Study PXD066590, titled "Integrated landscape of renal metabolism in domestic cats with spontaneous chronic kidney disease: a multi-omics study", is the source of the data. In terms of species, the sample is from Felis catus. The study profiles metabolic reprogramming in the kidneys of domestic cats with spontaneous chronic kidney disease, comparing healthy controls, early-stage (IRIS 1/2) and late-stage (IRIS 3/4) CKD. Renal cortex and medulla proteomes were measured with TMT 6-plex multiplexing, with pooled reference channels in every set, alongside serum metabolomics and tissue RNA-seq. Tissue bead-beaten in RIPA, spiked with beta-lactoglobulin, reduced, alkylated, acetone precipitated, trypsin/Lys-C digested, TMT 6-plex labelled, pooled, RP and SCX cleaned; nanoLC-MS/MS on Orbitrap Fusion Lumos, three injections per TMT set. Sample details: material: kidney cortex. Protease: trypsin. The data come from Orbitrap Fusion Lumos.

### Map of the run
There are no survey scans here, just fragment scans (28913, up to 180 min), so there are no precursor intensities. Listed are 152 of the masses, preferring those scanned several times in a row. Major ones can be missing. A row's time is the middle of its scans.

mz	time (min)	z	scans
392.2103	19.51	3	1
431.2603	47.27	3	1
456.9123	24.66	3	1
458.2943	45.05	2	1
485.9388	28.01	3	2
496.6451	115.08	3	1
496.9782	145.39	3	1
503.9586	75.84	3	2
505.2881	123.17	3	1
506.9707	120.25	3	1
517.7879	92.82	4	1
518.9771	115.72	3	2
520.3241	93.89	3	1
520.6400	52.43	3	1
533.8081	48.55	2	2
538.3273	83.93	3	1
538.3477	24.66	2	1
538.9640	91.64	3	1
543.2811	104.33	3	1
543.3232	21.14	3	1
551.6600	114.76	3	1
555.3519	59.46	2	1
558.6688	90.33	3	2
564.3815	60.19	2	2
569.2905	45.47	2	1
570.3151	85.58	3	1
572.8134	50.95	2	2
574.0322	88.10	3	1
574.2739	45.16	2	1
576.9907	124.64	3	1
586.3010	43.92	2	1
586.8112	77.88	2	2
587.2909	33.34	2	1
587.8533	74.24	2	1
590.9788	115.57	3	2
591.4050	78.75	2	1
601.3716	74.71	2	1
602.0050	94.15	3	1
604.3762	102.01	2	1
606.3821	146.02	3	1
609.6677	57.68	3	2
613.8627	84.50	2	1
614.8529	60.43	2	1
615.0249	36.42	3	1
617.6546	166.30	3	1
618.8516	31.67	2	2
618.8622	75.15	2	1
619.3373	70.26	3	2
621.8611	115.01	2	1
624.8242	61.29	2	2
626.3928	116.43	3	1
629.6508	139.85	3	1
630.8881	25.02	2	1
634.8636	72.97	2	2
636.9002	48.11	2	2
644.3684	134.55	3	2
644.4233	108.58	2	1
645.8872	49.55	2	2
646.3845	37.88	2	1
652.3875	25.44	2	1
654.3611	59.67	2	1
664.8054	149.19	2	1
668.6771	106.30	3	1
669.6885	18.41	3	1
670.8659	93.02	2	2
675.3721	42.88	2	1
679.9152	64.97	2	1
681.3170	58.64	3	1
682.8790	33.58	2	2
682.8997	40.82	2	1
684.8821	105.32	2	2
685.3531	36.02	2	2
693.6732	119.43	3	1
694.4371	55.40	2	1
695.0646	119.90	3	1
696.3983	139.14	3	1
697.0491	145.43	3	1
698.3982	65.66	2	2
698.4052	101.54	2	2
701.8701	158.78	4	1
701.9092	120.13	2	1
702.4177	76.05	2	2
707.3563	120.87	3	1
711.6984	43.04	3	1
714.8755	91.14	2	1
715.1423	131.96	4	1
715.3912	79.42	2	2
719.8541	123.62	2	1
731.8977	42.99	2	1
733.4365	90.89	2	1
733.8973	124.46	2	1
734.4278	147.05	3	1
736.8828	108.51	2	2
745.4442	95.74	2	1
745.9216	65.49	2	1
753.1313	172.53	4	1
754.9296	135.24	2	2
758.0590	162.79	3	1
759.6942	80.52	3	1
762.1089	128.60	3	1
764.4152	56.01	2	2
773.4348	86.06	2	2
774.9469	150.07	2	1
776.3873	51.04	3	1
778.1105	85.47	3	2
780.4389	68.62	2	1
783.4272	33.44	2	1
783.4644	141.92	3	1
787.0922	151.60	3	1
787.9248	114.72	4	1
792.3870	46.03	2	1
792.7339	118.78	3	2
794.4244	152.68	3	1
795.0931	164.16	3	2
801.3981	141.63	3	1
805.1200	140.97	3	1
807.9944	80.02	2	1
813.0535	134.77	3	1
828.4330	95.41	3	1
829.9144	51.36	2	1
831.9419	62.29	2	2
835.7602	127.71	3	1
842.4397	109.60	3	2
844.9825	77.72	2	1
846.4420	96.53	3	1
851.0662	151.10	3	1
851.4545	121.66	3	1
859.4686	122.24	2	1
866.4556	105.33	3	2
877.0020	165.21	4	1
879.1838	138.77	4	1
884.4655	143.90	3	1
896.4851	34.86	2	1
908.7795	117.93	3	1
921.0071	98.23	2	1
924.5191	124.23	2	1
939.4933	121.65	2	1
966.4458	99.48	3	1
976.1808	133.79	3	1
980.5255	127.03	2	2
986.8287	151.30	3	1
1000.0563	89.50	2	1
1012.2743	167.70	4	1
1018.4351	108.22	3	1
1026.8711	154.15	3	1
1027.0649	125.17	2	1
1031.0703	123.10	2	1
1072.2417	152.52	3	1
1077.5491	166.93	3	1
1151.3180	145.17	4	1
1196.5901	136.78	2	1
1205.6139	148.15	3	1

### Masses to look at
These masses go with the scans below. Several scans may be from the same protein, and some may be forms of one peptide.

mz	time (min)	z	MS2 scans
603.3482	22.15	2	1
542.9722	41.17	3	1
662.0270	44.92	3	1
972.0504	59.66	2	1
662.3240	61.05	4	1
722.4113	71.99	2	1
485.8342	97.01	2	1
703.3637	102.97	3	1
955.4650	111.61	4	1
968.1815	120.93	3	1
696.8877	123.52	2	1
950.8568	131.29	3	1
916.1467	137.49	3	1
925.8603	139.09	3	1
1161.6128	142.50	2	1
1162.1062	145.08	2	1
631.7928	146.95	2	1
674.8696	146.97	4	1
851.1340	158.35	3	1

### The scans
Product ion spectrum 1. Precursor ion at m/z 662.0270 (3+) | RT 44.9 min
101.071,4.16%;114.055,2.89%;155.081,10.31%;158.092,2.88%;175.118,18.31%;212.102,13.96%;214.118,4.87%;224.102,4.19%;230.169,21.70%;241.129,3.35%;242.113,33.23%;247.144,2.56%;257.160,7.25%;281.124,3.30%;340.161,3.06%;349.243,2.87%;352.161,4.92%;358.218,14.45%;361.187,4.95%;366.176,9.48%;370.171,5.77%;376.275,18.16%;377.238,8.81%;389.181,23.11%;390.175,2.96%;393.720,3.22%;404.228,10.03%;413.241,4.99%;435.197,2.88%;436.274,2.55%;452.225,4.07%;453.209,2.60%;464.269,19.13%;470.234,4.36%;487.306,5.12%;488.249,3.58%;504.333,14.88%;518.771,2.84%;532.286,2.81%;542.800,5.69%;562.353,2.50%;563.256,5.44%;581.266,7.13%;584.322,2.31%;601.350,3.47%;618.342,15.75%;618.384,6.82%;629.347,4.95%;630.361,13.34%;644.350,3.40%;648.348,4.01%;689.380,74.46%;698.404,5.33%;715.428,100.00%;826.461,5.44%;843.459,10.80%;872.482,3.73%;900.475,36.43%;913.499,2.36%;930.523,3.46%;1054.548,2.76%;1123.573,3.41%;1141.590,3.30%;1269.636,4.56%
Putative IDs:
1. (tmt)-FSPGAPGGPGSQPNQK(tmt) [almost certain]
Ion assignments:
- y1, 376.275
- y2, 504.333
- y4, 715.428
- y4²⁺, 358.218
- y6, 930.523
- y8²⁺, 542.800
- y11²⁺, 648.348
- b1, 377.238
- b2, 464.269
- b4, 618.342
- b5, 689.380
- b7, 843.459
- b8, 900.475
- b10, 1054.548
- b11, 1141.590
- b12, 1269.636
- y2-NH3, 487.306
- y3-NH3, 601.350
- y4-NH3, 698.404
- y5-NH3, 826.461
- y6-NH3, 913.499
- b11-H2O, 1123.573
- a1, 349.243
- a2, 436.274
- a8, 872.482
- internal-PG, 155.081
- internal-PN, 212.102
- internal-SPG-H2O, 224.102
- internal-SPG, 242.113
- internal-QPN, 340.161
- internal-PGGPG, 366.176
- internal-PGSQ, 370.171
- internal-PGGPGS, 453.209
- internal-PGSQPN, 581.266
- imm(Q), 101.071
- whole tag, 230.169

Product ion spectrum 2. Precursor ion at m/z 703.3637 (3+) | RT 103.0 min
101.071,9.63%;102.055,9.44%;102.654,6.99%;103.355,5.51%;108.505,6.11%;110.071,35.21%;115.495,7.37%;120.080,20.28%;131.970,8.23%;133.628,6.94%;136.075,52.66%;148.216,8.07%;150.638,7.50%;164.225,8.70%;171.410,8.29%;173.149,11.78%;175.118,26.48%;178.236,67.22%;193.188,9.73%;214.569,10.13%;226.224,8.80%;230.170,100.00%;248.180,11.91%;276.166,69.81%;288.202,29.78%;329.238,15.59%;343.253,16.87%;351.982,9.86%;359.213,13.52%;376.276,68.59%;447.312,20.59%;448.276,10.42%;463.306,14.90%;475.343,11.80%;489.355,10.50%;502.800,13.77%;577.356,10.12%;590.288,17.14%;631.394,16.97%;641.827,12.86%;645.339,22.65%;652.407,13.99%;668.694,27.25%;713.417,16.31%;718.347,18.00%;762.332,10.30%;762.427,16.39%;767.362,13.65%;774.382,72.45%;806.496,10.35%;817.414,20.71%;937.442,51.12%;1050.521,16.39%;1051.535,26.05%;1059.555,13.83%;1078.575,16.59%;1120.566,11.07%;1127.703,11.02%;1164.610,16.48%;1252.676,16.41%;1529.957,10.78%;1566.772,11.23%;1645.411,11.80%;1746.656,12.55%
Putative IDs:
1. (tmt)-ESQAEYLLQVQAQN(deam)TR [highly likely]
Ion assignments:
- y1, 175.118
- y2, 276.166
- y5, 590.288
- y6, 718.347
- y7, 817.414
- b1, 359.213
- b4, 645.339
- b5, 774.382
- b6, 937.442
- b7, 1050.521
- imm(Q), 101.071
- imm(E), 102.055
- imm(Y), 136.075
- whole tag, 230.170

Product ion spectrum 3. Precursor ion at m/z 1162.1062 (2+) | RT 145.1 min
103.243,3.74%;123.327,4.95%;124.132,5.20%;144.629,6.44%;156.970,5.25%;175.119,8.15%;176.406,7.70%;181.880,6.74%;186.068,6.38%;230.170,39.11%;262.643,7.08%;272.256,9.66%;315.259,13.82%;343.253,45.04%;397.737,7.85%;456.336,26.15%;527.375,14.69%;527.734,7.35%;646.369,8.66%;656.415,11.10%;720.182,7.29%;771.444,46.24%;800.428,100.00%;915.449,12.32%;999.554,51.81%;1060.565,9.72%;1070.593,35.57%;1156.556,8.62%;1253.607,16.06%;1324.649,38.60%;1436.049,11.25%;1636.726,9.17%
Putative IDs:
1. (tmt)-LLAEDLDAPGSPN(deam)SYIVYR [almost certain]
Ion assignments:
- y1, 175.119
- y6, 800.428
- y7, 915.449
- y10, 1156.556
- y11, 1253.607
- y12, 1324.649
- b1, 343.253
- b2, 456.336
- b3, 527.375
- b4, 656.415
- b5, 771.444
- b7, 999.554
- b8, 1070.593
- a1, 315.259
- whole tag, 230.170

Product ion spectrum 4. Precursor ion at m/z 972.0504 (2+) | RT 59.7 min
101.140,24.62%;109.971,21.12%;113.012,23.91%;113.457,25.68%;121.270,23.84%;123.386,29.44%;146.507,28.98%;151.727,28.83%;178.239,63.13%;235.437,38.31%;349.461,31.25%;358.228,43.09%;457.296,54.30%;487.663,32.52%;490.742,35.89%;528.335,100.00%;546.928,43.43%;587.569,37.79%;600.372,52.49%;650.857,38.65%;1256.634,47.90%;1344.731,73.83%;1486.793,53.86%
Putative IDs: no reliable match

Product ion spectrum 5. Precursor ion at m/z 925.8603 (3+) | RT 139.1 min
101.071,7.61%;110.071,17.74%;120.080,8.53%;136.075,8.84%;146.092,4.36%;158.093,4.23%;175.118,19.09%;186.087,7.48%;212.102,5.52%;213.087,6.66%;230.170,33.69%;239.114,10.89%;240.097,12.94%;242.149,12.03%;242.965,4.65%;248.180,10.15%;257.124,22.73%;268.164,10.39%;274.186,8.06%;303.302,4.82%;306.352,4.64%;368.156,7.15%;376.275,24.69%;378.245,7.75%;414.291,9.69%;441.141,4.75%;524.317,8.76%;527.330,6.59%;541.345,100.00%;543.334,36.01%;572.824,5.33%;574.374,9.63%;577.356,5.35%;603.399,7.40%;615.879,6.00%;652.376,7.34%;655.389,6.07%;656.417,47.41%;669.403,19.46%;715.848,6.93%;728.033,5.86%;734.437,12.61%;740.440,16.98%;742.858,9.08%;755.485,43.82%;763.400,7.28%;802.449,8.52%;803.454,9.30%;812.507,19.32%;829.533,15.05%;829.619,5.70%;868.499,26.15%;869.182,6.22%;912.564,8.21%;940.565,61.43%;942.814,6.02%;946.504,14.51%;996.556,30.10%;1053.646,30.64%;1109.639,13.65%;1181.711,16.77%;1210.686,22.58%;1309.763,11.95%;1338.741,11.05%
Putative IDs:
1. (tmt)-ALELVGQLQQQQTLQQAQPGLVR [almost certain]
Ion assignments:
- y1, 175.118
- y2, 274.186
- y5, 541.345
- y6, 669.403
- y7, 740.440
- y8, 868.499
- y9, 996.556
- y10, 1109.639
- y11, 1210.686
- y12, 1338.741
- b2, 414.291
- b3, 543.334
- b4, 656.417
- b5, 755.485
- b6, 812.507
- b7, 940.565
- b8, 1053.646
- b9, 1181.711
- b10, 1309.763
- y1-NH3, 158.093
- y5-NH3, 524.317
- y6-NH3, 652.376
- a7, 912.564
- internal-GQ, 186.087
- internal-QL, 242.149
- internal-QQ, 257.124
- internal-PGL, 268.164
- imm(Q), 101.071
- whole tag, 230.170

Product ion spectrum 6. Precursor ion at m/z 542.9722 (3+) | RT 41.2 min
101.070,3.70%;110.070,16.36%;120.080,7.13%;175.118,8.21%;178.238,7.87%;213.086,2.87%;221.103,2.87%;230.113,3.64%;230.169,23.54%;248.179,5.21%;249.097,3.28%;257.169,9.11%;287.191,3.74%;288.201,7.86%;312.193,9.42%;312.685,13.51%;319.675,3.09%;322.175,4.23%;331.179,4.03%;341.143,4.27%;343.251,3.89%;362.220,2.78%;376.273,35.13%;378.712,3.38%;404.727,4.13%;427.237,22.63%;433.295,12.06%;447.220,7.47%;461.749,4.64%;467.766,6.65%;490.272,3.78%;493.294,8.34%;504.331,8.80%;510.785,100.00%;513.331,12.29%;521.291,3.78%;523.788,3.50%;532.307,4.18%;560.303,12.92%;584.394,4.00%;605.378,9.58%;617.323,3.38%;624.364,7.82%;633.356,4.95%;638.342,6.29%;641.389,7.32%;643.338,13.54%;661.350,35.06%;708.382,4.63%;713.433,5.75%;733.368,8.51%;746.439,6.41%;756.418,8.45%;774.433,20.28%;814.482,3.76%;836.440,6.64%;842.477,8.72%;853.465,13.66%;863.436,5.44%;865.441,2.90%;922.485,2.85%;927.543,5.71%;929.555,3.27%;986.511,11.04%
Putative IDs:
1. (tmt)-GC(cam)LTLPDQHK(tmt) [almost certain]
Ion assignments:
- y1, 376.273
- y2, 513.331
- y2²⁺, 257.169
- y3, 641.389
- y4, 756.418
- y4²⁺, 378.712
- y5, 853.465
- y5²⁺, 427.237
- b1, 287.191
- b2, 447.220
- b3, 560.303
- b4, 661.350
- b5, 774.433
- b7, 986.511
- y3-NH3, 624.364
- y3-NH3²⁺, 312.685
- y5-NH3, 836.440
- b4-H2O, 643.338
- a3, 532.307
- a4, 633.356
- a5, 746.439
- internal-PD, 213.086
- internal-PDQ, 341.143
- imm(Q), 101.070
- imm(H), 110.070
- whole tag, 230.169

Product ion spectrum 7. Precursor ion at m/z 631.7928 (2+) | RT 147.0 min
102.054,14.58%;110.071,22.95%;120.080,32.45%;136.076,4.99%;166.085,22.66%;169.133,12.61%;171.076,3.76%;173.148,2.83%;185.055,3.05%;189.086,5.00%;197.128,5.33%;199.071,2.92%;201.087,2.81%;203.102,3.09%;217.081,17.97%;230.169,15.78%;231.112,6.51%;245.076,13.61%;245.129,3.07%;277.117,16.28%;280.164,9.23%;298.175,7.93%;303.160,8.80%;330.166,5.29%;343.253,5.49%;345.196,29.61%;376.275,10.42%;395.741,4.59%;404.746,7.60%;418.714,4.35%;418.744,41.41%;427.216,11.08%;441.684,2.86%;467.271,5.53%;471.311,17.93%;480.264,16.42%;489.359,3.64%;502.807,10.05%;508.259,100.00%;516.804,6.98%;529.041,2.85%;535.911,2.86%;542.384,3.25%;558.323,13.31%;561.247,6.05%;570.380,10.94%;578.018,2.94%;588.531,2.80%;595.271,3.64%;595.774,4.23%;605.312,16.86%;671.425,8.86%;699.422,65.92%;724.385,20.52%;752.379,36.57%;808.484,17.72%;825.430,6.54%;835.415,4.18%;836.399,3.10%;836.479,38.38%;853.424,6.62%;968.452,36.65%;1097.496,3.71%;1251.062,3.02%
Putative IDs:
1. (tmt)-DYPFTDEF [almost certain]
Ion assignments:
- y1, 166.085
- b1, 345.196
- b2, 508.259
- b3, 605.312
- b4, 752.379
- b5, 853.424
- b6, 968.452
- b7, 1097.496
- y2-H2O, 277.117
- b5-H2O, 835.415
- a2, 480.264
- a4, 724.385
- a5, 825.430
- imm(E), 102.054
- imm(F), 120.080
- imm(Y), 136.076
- whole tag, 230.169

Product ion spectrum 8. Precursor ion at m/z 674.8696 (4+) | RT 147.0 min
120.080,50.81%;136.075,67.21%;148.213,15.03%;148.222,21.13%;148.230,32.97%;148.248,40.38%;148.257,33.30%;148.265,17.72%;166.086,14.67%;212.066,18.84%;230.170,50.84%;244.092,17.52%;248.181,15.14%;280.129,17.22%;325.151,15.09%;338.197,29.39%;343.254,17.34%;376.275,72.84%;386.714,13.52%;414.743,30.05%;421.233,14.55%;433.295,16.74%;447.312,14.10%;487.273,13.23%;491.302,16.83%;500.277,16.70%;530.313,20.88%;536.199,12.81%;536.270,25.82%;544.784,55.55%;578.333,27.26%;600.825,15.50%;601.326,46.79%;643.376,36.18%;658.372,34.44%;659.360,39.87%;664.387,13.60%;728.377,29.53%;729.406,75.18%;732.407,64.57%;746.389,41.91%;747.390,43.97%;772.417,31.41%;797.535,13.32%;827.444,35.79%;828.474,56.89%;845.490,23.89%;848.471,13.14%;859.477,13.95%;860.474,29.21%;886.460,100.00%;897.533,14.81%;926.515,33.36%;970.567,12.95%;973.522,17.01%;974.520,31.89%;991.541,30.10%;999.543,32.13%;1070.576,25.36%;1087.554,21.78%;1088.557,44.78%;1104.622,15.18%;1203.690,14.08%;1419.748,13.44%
Putative IDs:
1. (tmt)-GSVAGGAVYLVYDQELLGPSDK(tmt) [almost certain]
Ion assignments:
- y1, 376.275
- y2, 491.302
- y3, 578.333
- y4²⁺, 338.197
- y5, 732.407
- y6, 845.490
- y11²⁺, 747.390
- b6, 658.372
- b7, 729.406
- b8, 828.474
- b9, 991.541
- b10, 1104.622
- b11, 1203.690
- b9-H2O, 973.522
- internal-YDQE, 536.199
- imm(Y), 136.075
- whole tag, 230.170

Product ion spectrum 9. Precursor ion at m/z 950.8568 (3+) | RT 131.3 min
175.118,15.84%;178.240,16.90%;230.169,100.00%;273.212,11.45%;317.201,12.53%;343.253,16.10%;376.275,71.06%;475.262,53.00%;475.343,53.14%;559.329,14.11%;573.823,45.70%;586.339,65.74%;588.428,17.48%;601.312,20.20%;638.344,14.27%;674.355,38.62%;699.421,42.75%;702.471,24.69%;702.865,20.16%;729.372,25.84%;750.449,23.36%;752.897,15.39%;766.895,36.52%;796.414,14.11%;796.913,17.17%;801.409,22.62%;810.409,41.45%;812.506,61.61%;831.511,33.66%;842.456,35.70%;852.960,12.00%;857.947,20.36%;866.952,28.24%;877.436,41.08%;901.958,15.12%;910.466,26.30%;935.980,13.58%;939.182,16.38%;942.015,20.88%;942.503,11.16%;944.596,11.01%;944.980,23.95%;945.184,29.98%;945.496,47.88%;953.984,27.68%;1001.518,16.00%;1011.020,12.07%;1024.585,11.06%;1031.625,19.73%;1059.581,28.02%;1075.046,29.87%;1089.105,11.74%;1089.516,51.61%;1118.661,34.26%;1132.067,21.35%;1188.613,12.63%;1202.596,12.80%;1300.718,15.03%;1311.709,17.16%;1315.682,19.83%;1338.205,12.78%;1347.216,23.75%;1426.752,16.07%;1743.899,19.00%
Putative IDs:
1. (tmt)-SLEDK(tmt)DEEQSLSSLENIVK(tmt) [almost certain]
Ion assignments:
- y1, 376.275
- y2, 475.343
- y3, 588.428
- y4, 702.471
- y5, 831.511
- y6, 944.596
- y8, 1118.661
- y13²⁺, 852.960
- y15²⁺, 1089.105
- b1, 317.201
- b3, 559.329
- b4, 674.355
- b6²⁺, 573.823
- b7²⁺, 638.344
- b8²⁺, 702.865
- b9²⁺, 766.895
- b10²⁺, 810.409
- b11²⁺, 866.952
- b12²⁺, 910.466
- b13²⁺, 953.984
- b15²⁺, 1075.046
- b16²⁺, 1132.067
- b17²⁺, 1188.613
- b10-H2O²⁺, 801.409
- b11-H2O²⁺, 857.947
- b12-NH3²⁺, 901.958
- b13-H2O²⁺, 944.980
- b14-H2O²⁺, 1001.518
- precursor-NH3³⁺, 945.184
- whole tag, 230.169

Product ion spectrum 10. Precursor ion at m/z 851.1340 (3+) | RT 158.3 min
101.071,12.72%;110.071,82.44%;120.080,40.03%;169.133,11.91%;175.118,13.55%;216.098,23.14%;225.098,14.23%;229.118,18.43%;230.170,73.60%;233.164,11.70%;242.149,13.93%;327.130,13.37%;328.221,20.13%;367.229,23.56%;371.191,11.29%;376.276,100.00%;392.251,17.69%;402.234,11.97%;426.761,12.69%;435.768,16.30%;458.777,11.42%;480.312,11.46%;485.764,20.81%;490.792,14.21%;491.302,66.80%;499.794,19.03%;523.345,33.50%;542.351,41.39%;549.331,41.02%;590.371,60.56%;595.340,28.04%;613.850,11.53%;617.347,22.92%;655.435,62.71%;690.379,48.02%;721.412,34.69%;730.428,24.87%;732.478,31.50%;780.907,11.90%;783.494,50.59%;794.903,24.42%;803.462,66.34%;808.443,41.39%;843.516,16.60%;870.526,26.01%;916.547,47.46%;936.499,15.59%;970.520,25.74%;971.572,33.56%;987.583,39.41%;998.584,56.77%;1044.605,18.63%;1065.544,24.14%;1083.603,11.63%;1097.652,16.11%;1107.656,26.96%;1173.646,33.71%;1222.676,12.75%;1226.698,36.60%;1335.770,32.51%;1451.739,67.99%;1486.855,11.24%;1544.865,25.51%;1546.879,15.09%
Putative IDs:
1. (tmt)-LQALQSQVEFLEQSMVDK(tmt) [almost certain]
Ion assignments:
- y1, 376.276
- y2, 491.302
- y3, 590.371
- y4, 721.412
- y5, 808.443
- y6, 936.499
- y7, 1065.544
- b3, 542.351
- b4, 655.435
- b5, 783.494
- b6, 870.526
- b7, 998.584
- b8, 1097.652
- b9, 1226.698
- b11, 1486.855
- internal-LEQ, 371.191
- imm(Q), 101.071
- imm(F), 120.080
- whole tag, 230.170

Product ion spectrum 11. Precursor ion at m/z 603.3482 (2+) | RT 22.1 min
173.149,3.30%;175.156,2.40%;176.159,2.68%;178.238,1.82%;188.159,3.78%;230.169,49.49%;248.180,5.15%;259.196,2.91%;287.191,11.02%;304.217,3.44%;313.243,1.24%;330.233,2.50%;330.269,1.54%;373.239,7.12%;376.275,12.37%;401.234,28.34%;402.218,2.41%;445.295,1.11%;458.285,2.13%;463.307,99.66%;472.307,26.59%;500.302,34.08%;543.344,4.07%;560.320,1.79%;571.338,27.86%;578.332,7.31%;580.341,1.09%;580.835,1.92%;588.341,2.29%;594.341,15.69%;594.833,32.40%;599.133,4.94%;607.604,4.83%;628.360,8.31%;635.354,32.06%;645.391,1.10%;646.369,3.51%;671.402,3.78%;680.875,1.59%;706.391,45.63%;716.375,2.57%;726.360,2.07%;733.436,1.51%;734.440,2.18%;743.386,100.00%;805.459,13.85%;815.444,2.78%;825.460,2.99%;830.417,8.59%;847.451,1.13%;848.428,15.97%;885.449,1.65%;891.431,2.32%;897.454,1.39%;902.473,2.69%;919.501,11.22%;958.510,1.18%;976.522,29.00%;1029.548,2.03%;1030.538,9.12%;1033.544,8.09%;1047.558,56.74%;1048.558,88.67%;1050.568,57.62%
Putative IDs:
1. (tmt)-GNVAGDSK(tmt) [almost certain]
Ion assignments:
- y1, 376.275
- y2, 463.307
- y3, 578.332
- y4, 635.354
- y5, 706.391
- y6, 805.459
- y7, 919.501
- b1, 287.191
- b2, 401.234
- b3, 500.302
- b4, 571.338
- b5, 628.360
- b6, 743.386
- b7, 830.417
- y2-H2O, 445.295
- y3-H2O, 560.320
- y7-NH3, 902.473
- b6-NH3, 726.360
- a1, 259.196
- a2, 373.239
- a3, 472.307
- a4, 543.344
- precursor-H2O²⁺, 594.341
- precursor-NH3²⁺, 594.833
- whole tag, 230.169

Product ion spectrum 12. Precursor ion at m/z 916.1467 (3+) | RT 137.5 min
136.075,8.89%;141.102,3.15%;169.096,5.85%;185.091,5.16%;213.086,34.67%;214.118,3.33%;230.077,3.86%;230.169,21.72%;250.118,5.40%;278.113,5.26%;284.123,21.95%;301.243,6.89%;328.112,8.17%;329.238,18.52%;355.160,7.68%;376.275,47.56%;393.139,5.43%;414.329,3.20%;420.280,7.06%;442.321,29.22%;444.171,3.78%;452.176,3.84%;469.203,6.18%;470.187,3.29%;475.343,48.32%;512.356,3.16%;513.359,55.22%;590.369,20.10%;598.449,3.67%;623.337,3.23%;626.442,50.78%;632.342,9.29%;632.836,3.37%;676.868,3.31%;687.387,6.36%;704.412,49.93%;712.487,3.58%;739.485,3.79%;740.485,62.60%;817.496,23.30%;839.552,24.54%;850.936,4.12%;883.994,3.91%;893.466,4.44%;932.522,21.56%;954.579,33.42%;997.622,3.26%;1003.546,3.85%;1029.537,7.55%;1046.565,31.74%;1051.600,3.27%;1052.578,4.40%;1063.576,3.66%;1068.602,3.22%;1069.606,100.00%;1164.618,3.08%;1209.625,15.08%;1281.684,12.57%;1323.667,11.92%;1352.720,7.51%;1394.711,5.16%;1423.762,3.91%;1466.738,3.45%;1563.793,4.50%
Putative IDs:
1. (tmt)-VIAINVDDPDAANYNDINDVK(tmt) [almost certain]
Ion assignments:
- y1, 376.275
- y2, 475.343
- y3, 590.369
- y4, 704.412
- y5, 817.496
- y6, 932.522
- y7, 1046.565
- y8, 1209.625
- y9, 1323.667
- y10, 1394.711
- b1, 329.238
- b2, 442.321
- b3, 513.359
- b4, 626.442
- b5, 740.485
- b6, 839.552
- b7, 954.579
- b8, 1069.606
- b10, 1281.684
- b11, 1352.720
- b12, 1423.762
- y4-NH3, 687.387
- y7-NH3, 1029.537
- b8-H2O, 1051.600
- b8-NH3, 1052.578
- a1, 301.243
- a2, 414.329
- a4, 598.449
- a5, 712.487
- internal-DP-CO, 185.091
- internal-DP, 213.086
- internal-NV, 214.118
- internal-ND, 230.077
- internal-NY-CO, 250.118
- internal-NY, 278.113
- internal-PDA, 284.123
- internal-DDP, 328.112
- internal-PDAA, 355.160
- internal-YND, 393.139
- internal-NVDD, 444.171
- internal-PDAAN, 469.203
- imm(Y), 136.075
- whole tag, 230.169

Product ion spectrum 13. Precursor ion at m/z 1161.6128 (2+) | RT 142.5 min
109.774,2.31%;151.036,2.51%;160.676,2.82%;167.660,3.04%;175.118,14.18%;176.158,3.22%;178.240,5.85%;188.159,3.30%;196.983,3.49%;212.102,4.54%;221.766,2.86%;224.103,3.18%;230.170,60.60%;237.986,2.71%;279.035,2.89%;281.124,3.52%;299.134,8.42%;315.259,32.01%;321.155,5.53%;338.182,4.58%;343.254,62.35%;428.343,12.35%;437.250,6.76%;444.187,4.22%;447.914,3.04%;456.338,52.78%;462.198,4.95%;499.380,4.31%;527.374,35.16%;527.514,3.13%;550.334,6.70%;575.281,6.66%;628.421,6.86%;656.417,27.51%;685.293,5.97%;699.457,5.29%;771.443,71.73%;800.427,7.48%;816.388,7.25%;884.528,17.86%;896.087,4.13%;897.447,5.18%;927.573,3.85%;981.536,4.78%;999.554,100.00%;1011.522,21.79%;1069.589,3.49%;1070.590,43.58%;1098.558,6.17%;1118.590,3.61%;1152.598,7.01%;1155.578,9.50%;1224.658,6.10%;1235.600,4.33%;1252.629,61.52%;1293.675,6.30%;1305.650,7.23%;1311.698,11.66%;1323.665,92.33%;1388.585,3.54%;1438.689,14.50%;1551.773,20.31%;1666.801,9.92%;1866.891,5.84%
Against scan 3, the neutral mass is about 0.99 Da lighter. Shared peaks include scan 3's b2, b3, b4, b5, b7, b8, y1 and y6. Shifted by that mass: scan 3's y10 to 1155.578, y11 to 1252.629, y12 to 1323.665.
Putative IDs:
1. (tmt)-LLAEDLDAPGSPNSYIVYR [almost certain]
Ion assignments:
- y1, 175.118
- y2, 338.182
- y3, 437.250
- y4, 550.334
- y6, 800.427
- y8, 1011.522
- y9, 1098.558
- y10, 1155.578
- y11, 1252.629
- y12, 1323.665
- y13, 1438.689
- y14, 1551.773
- y15, 1666.801
- y17, 1866.891
- b1, 343.254
- b2, 456.338
- b3, 527.374
- b4, 656.417
- b5, 771.443
- b6, 884.528
- b7, 999.554
- b8, 1070.590
- b10, 1224.658
- b11, 1311.698
- y2-NH3, 321.155
- y7-NH3, 897.447
- y11-NH3, 1235.600
- y12-H2O, 1305.650
- b7-H2O, 981.536
- b11-H2O, 1293.675
- a1, 315.259
- a2, 428.343
- a3, 499.380
- a4, 628.421
- precursor-H2O²⁺, 1152.598
- internal-PN, 212.102
- internal-SPN-H2O, 281.124
- internal-SPN, 299.134
- internal-PNSY, 462.198
- internal-PNSYI, 575.281
- whole tag, 230.170

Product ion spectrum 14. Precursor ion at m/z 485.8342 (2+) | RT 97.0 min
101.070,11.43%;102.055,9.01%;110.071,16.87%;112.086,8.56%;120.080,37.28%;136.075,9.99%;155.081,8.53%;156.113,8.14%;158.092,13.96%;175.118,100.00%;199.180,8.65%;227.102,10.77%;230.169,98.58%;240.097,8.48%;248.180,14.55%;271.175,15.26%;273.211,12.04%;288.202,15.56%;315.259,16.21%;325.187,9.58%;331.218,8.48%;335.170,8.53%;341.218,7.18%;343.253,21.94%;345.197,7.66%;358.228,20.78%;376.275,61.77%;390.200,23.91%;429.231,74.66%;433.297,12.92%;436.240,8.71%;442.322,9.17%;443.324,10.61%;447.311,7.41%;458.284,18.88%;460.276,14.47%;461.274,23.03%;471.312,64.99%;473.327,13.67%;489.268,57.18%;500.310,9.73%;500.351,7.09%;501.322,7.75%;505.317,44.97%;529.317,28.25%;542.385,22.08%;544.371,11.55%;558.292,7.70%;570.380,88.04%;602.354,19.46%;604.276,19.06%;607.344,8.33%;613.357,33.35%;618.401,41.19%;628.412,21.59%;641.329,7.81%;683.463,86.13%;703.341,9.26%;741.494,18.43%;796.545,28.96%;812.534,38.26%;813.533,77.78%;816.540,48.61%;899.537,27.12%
Putative IDs:
1. (tmt)-LGAVLLR [less likely]
Ion assignments:
- y1, 175.118
- y2, 288.202
- y4, 500.351
- y6, 628.412
- b1, 343.253
- b3, 471.312
- b4, 570.380
- b5, 683.463
- b6, 796.545
- y1-NH3, 158.092
- y2-NH3, 271.175
- a1, 315.259
- a4, 542.385
- internal-GAVL, 341.218
- imm(R-NH3), 112.086
- whole tag, 230.169

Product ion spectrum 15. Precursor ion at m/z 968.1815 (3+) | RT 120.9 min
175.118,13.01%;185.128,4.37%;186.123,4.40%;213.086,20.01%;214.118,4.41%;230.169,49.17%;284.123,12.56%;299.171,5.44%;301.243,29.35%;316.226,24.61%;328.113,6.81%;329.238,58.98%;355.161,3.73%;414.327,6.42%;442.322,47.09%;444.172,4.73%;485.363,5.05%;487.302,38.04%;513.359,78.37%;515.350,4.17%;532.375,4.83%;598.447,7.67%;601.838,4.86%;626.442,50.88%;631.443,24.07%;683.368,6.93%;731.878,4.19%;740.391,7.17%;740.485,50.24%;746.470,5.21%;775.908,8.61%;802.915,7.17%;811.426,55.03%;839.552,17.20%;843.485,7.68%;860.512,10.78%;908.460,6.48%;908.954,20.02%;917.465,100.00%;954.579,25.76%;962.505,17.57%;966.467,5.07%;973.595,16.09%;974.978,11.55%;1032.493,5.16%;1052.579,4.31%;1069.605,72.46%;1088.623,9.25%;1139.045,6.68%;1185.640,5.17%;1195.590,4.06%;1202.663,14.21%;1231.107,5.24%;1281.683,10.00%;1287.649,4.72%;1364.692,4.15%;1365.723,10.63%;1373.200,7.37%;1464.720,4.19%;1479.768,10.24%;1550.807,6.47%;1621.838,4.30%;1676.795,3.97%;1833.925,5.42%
Relative to scan 12, this peptide measures about 156.10 Da heavier. Recurring here: that scan's b2, b3, b4, b5, b6, b7, b8 and b10. Moved by the same mass: scan 12's y1 to 532.375 (y2 here), y2 to 631.443 (y3 here), y3 to 746.470 (y4 here), y4 to 860.512 (y5 here), y5 to 973.595 (y6 here).
Putative IDs:
1. (tmt)-VIAINVDDPDAANYNDINDVK(tmt)R [almost certain]
Ion assignments:
- y1, 175.118
- y2, 532.375
- y3, 631.443
- y3²⁺, 316.226
- y4, 746.470
- y5, 860.512
- y6, 973.595
- y6²⁺, 487.302
- y7, 1088.623
- y8, 1202.663
- y8²⁺, 601.838
- y9, 1365.723
- y9²⁺, 683.368
- y10, 1479.768
- y10²⁺, 740.391
- y11, 1550.807
- y11²⁺, 775.908
- y12, 1621.838
- y12²⁺, 811.426
- y14, 1833.925
- y14²⁺, 917.465
- y15²⁺, 974.978
- y16²⁺, 1032.493
- y18²⁺, 1139.045
- y19²⁺, 1195.590
- y20²⁺, 1231.107
- y21²⁺, 1287.649
- b1, 329.238
- b2, 442.322
- b3, 513.359
- b4, 626.442
- b5, 740.485
- b6, 839.552
- b7, 954.579
- b8, 1069.605
- b10, 1281.683
- y2-NH3, 515.350
- y5-NH3, 843.485
- y8-NH3, 1185.640
- y10-NH3²⁺, 731.878
- y12-NH3²⁺, 802.915
- y14-H2O²⁺, 908.460
- y14-NH3²⁺, 908.954
- y15-NH3²⁺, 966.467
- b8-NH3, 1052.579
- a1, 301.243
- a2, 414.327
- a3, 485.363
- a4, 598.447
- precursor-NH3³⁺, 962.505
- internal-IA, 185.128
- internal-NV-CO, 186.123
- internal-DP, 213.086
- internal-NV, 214.118
- internal-PDA, 284.123
- internal-AIN, 299.171
- internal-DDP, 328.113
- internal-PDAA, 355.161
- internal-NVDD, 444.172
- whole tag, 230.169

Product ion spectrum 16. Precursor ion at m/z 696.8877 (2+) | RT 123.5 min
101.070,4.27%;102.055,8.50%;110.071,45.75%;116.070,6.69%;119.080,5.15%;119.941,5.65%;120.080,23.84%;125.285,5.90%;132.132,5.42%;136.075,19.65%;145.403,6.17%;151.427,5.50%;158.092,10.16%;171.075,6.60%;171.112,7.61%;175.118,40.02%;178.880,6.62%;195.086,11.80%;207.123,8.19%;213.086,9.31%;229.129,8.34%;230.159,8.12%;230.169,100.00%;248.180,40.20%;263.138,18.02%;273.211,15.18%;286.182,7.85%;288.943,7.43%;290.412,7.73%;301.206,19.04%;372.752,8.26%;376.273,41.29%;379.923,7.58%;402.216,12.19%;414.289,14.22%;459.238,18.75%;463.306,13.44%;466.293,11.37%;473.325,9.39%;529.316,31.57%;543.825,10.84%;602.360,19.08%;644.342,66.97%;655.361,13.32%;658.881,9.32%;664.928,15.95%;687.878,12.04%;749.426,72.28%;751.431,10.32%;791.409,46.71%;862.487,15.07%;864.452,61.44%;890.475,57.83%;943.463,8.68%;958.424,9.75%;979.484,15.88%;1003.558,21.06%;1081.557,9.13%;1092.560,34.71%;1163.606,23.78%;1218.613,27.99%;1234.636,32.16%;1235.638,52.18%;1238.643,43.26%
Putative IDs:
1. (tmt)-ALDDFVLGSAR [almost certain]
Ion assignments:
- y1, 175.118
- y6, 602.360
- y7, 749.426
- y8, 864.452
- y9, 979.484
- y10, 1092.560
- b1, 301.206
- b2, 414.289
- b3, 529.316
- b4, 644.342
- b5, 791.409
- b6, 890.475
- b7, 1003.558
- y1-NH3, 158.092
- y2-NH3, 229.129
- a1, 273.211
- a6, 862.487
- precursor-H2O²⁺, 687.878
- internal-LG, 171.112
- imm(F), 120.080
- whole tag, 230.169

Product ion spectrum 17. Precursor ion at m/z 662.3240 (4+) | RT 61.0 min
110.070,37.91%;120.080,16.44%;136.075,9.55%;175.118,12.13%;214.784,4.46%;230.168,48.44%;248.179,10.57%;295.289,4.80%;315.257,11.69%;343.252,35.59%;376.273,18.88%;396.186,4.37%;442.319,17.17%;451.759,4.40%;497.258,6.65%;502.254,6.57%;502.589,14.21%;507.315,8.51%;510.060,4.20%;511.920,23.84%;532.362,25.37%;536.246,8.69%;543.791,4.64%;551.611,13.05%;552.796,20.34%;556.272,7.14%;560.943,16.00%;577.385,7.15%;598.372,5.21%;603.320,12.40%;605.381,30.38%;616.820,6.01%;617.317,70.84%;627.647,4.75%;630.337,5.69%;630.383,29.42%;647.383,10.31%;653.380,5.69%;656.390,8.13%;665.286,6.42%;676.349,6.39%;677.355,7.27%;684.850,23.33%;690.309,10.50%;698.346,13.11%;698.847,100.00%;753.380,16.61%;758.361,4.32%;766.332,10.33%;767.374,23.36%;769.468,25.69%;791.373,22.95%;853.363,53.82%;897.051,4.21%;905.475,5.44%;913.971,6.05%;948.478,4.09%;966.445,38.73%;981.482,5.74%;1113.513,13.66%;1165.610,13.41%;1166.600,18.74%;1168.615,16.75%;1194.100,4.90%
Putative IDs:
1. (tmt)-SEEDGK(tmt)EYHFISTEEMTR [almost certain]
Ion assignments:
- y1, 175.118
- y4, 536.246
- y5, 665.286
- y6, 766.332
- y7, 853.363
- y8, 966.445
- y9, 1113.513
- b4, 690.309
- b6²⁺, 552.796
- b7²⁺, 617.317
- b8²⁺, 698.847
- b9²⁺, 767.374
- b9³⁺, 511.920
- b10³⁺, 560.943
- b12³⁺, 627.647
- b6-H2O²⁺, 543.791
- imm(H), 110.070
- imm(F), 120.080
- imm(Y), 136.075
- whole tag, 230.168

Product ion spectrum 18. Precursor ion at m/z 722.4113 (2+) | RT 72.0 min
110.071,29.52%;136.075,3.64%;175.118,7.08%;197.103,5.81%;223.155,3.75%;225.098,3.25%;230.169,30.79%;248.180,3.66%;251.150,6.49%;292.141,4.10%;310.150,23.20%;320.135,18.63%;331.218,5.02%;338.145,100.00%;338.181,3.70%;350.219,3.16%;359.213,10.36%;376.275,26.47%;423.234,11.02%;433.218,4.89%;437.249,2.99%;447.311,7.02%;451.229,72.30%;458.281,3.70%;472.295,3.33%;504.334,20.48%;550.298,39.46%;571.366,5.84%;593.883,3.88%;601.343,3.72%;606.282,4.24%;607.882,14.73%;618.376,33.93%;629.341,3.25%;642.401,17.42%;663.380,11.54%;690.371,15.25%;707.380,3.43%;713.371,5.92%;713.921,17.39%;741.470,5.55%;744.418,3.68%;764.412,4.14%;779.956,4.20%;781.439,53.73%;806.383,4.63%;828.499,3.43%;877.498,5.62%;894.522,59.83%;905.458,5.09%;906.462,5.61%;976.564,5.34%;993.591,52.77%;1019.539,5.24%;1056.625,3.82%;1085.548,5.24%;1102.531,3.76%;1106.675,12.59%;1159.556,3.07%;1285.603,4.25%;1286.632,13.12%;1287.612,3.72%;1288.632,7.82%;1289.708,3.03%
Putative IDs:
1. (ac)-ASHLVLYNGAK(tmt) [almost certain]
Ion assignments:
- y1, 376.275
- y2, 447.311
- y3, 504.334
- y4, 618.376
- y5, 781.439
- y6, 894.522
- y7, 993.591
- y8, 1106.675
- b3, 338.145
- b4, 451.229
- b5, 550.298
- b6, 663.380
- y5-NH3, 764.412
- y6-NH3, 877.498
- y7-NH3, 976.564
- b3-H2O, 320.135
- b4-H2O, 433.218
- a3, 310.150
- a4, 423.234
- internal-SH-CO, 197.103
- internal-HL-CO, 223.155
- internal-SH, 225.098
- internal-HL, 251.150
- internal-SHL, 338.181
- internal-HLV, 350.219
- internal-SHLV, 437.249
- imm(H), 110.071
- imm(Y), 136.075
- whole tag, 230.169

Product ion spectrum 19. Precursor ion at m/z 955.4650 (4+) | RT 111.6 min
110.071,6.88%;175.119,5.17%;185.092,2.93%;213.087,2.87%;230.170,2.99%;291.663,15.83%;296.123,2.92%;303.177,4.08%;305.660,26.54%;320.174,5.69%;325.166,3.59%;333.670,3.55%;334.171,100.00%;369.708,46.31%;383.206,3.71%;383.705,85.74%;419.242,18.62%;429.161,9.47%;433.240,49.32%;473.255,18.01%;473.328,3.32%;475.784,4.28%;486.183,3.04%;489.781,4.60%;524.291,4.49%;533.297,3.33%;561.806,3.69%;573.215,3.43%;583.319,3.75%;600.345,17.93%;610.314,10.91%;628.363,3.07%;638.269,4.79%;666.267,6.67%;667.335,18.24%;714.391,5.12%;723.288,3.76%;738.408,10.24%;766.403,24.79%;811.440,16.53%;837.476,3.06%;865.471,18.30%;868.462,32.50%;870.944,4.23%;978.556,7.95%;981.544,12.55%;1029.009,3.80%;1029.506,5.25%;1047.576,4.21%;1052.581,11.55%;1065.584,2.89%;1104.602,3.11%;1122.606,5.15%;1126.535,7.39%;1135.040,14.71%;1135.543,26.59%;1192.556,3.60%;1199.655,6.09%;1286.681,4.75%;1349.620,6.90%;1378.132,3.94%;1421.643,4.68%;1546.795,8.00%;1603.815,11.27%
Putative IDs:
1. (tmt)-QDHGVVISGPSEDPDMAGGHGPYSFALGPNPTVQR [almost certain]
Ion assignments:
- y1, 175.119
- y2, 303.177
- y5, 600.345
- y6, 714.391
- y7, 811.440
- y8, 868.462
- y9, 981.544
- y10, 1052.581
- y11, 1199.655
- y12, 1286.681
- y14, 1546.795
- y15, 1603.815
- y16²⁺, 870.944
- y20²⁺, 1029.009
- y22²⁺, 1135.040
- y23²⁺, 1192.556
- b2, 473.255
- b3, 610.314
- b3²⁺, 305.660
- b4, 667.335
- b4²⁺, 334.171
- b5, 766.403
- b5²⁺, 383.705
- b6, 865.471
- b6²⁺, 433.240
- b7, 978.556
- b7²⁺, 489.781
- b8, 1065.584
- b8²⁺, 533.297
- b9, 1122.606
- b9²⁺, 561.806
- y5-NH3, 583.319
- y22-NH3²⁺, 1126.535
- b4-H2O²⁺, 325.166
- b8-H2O, 1047.576
- b8-H2O²⁺, 524.291
- b9-H2O, 1104.602
- a5, 738.408
- a6, 837.476
- internal-PS, 185.092
- internal-DP, 213.087
- internal-PSED, 429.161
- imm(H), 110.071
- whole tag, 230.170
- y20²⁺ isotope, 1029.506
- y22²⁺ isotope, 1135.543

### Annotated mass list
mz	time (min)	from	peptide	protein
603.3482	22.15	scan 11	(tmt)-GNVAGDSK(tmt)	EEF1A1
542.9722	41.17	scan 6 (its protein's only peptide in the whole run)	(tmt)-GC(cam)LTLPDQHK(tmt)	SYTL3 (rests on one peptide)
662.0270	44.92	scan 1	(tmt)-FSPGAPGGPGSQPNQK(tmt)	ZYX
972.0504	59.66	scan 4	no label	-
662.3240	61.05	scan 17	(tmt)-SEEDGK(tmt)EYHFISTEEMTR	MPP1
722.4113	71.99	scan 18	(ac)-ASHLVLYNGAK(tmt)	AKR1B1
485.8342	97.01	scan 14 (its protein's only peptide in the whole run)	(tmt)-LGAVLLR (only a guess)	MEX3D, if the peptide is right (rests on one peptide)
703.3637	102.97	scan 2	(tmt)-ESQAEYLLQVQAQN(deam)TR	CDH16
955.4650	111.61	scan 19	(tmt)-QDHGVVISGPSEDPDMAGGHGPYSFALGPNPTVQR	CDH16
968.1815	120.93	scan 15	(tmt)-VIAINVDDPDAANYNDINDVK(tmt)R	PPA1
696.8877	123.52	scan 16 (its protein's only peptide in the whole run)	(tmt)-ALDDFVLGSAR	PRA1 family protein (A0ABI7W3J2) (rests on one peptide)
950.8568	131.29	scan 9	(tmt)-SLEDK(tmt)DEEQSLSSLENIVK(tmt)	SLK
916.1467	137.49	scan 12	(tmt)-VIAINVDDPDAANYNDINDVK(tmt)	PPA1
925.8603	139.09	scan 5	(tmt)-ALELVGQLQQQQTLQQAQPGLVR	HIP1R
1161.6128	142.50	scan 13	(tmt)-LLAEDLDAPGSPNSYIVYR	CDH16
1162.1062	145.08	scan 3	(tmt)-LLAEDLDAPGSPN(deam)SYIVYR	CDH16
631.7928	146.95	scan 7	(tmt)-DYPFTDEF	AKR1B1
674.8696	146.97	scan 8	(tmt)-GSVAGGAVYLVYDQELLGPSDK(tmt)	MICOS complex subunit MIC13 (A0ABI7ZTI4)
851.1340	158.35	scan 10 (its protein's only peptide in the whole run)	(tmt)-LQALQSQVEFLEQSMVDK(tmt)	MYO18A (rests on one peptide)

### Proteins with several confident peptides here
- Scans 2, 3, 13 and 19: 3 peptides of Cadherin domain-containing protein (CDH16, A0ABI7W4K3). These scans cover residues 297-312, 358-376 and 680-714 of its 829 residues.
- Scans 7 and 18: 2 peptides of NADP-dependent oxidoreductase domain-containing protein (AKR1B1, A0ABI7WVV4). These scans cover residues 2-12 and 309-316 of its 316 residues.
- Scans 12 and 15: 2 peptides of inorganic diphosphatase (PPA1, A0ABI7YW96). These scans cover residues 156-177 of its 289 residues.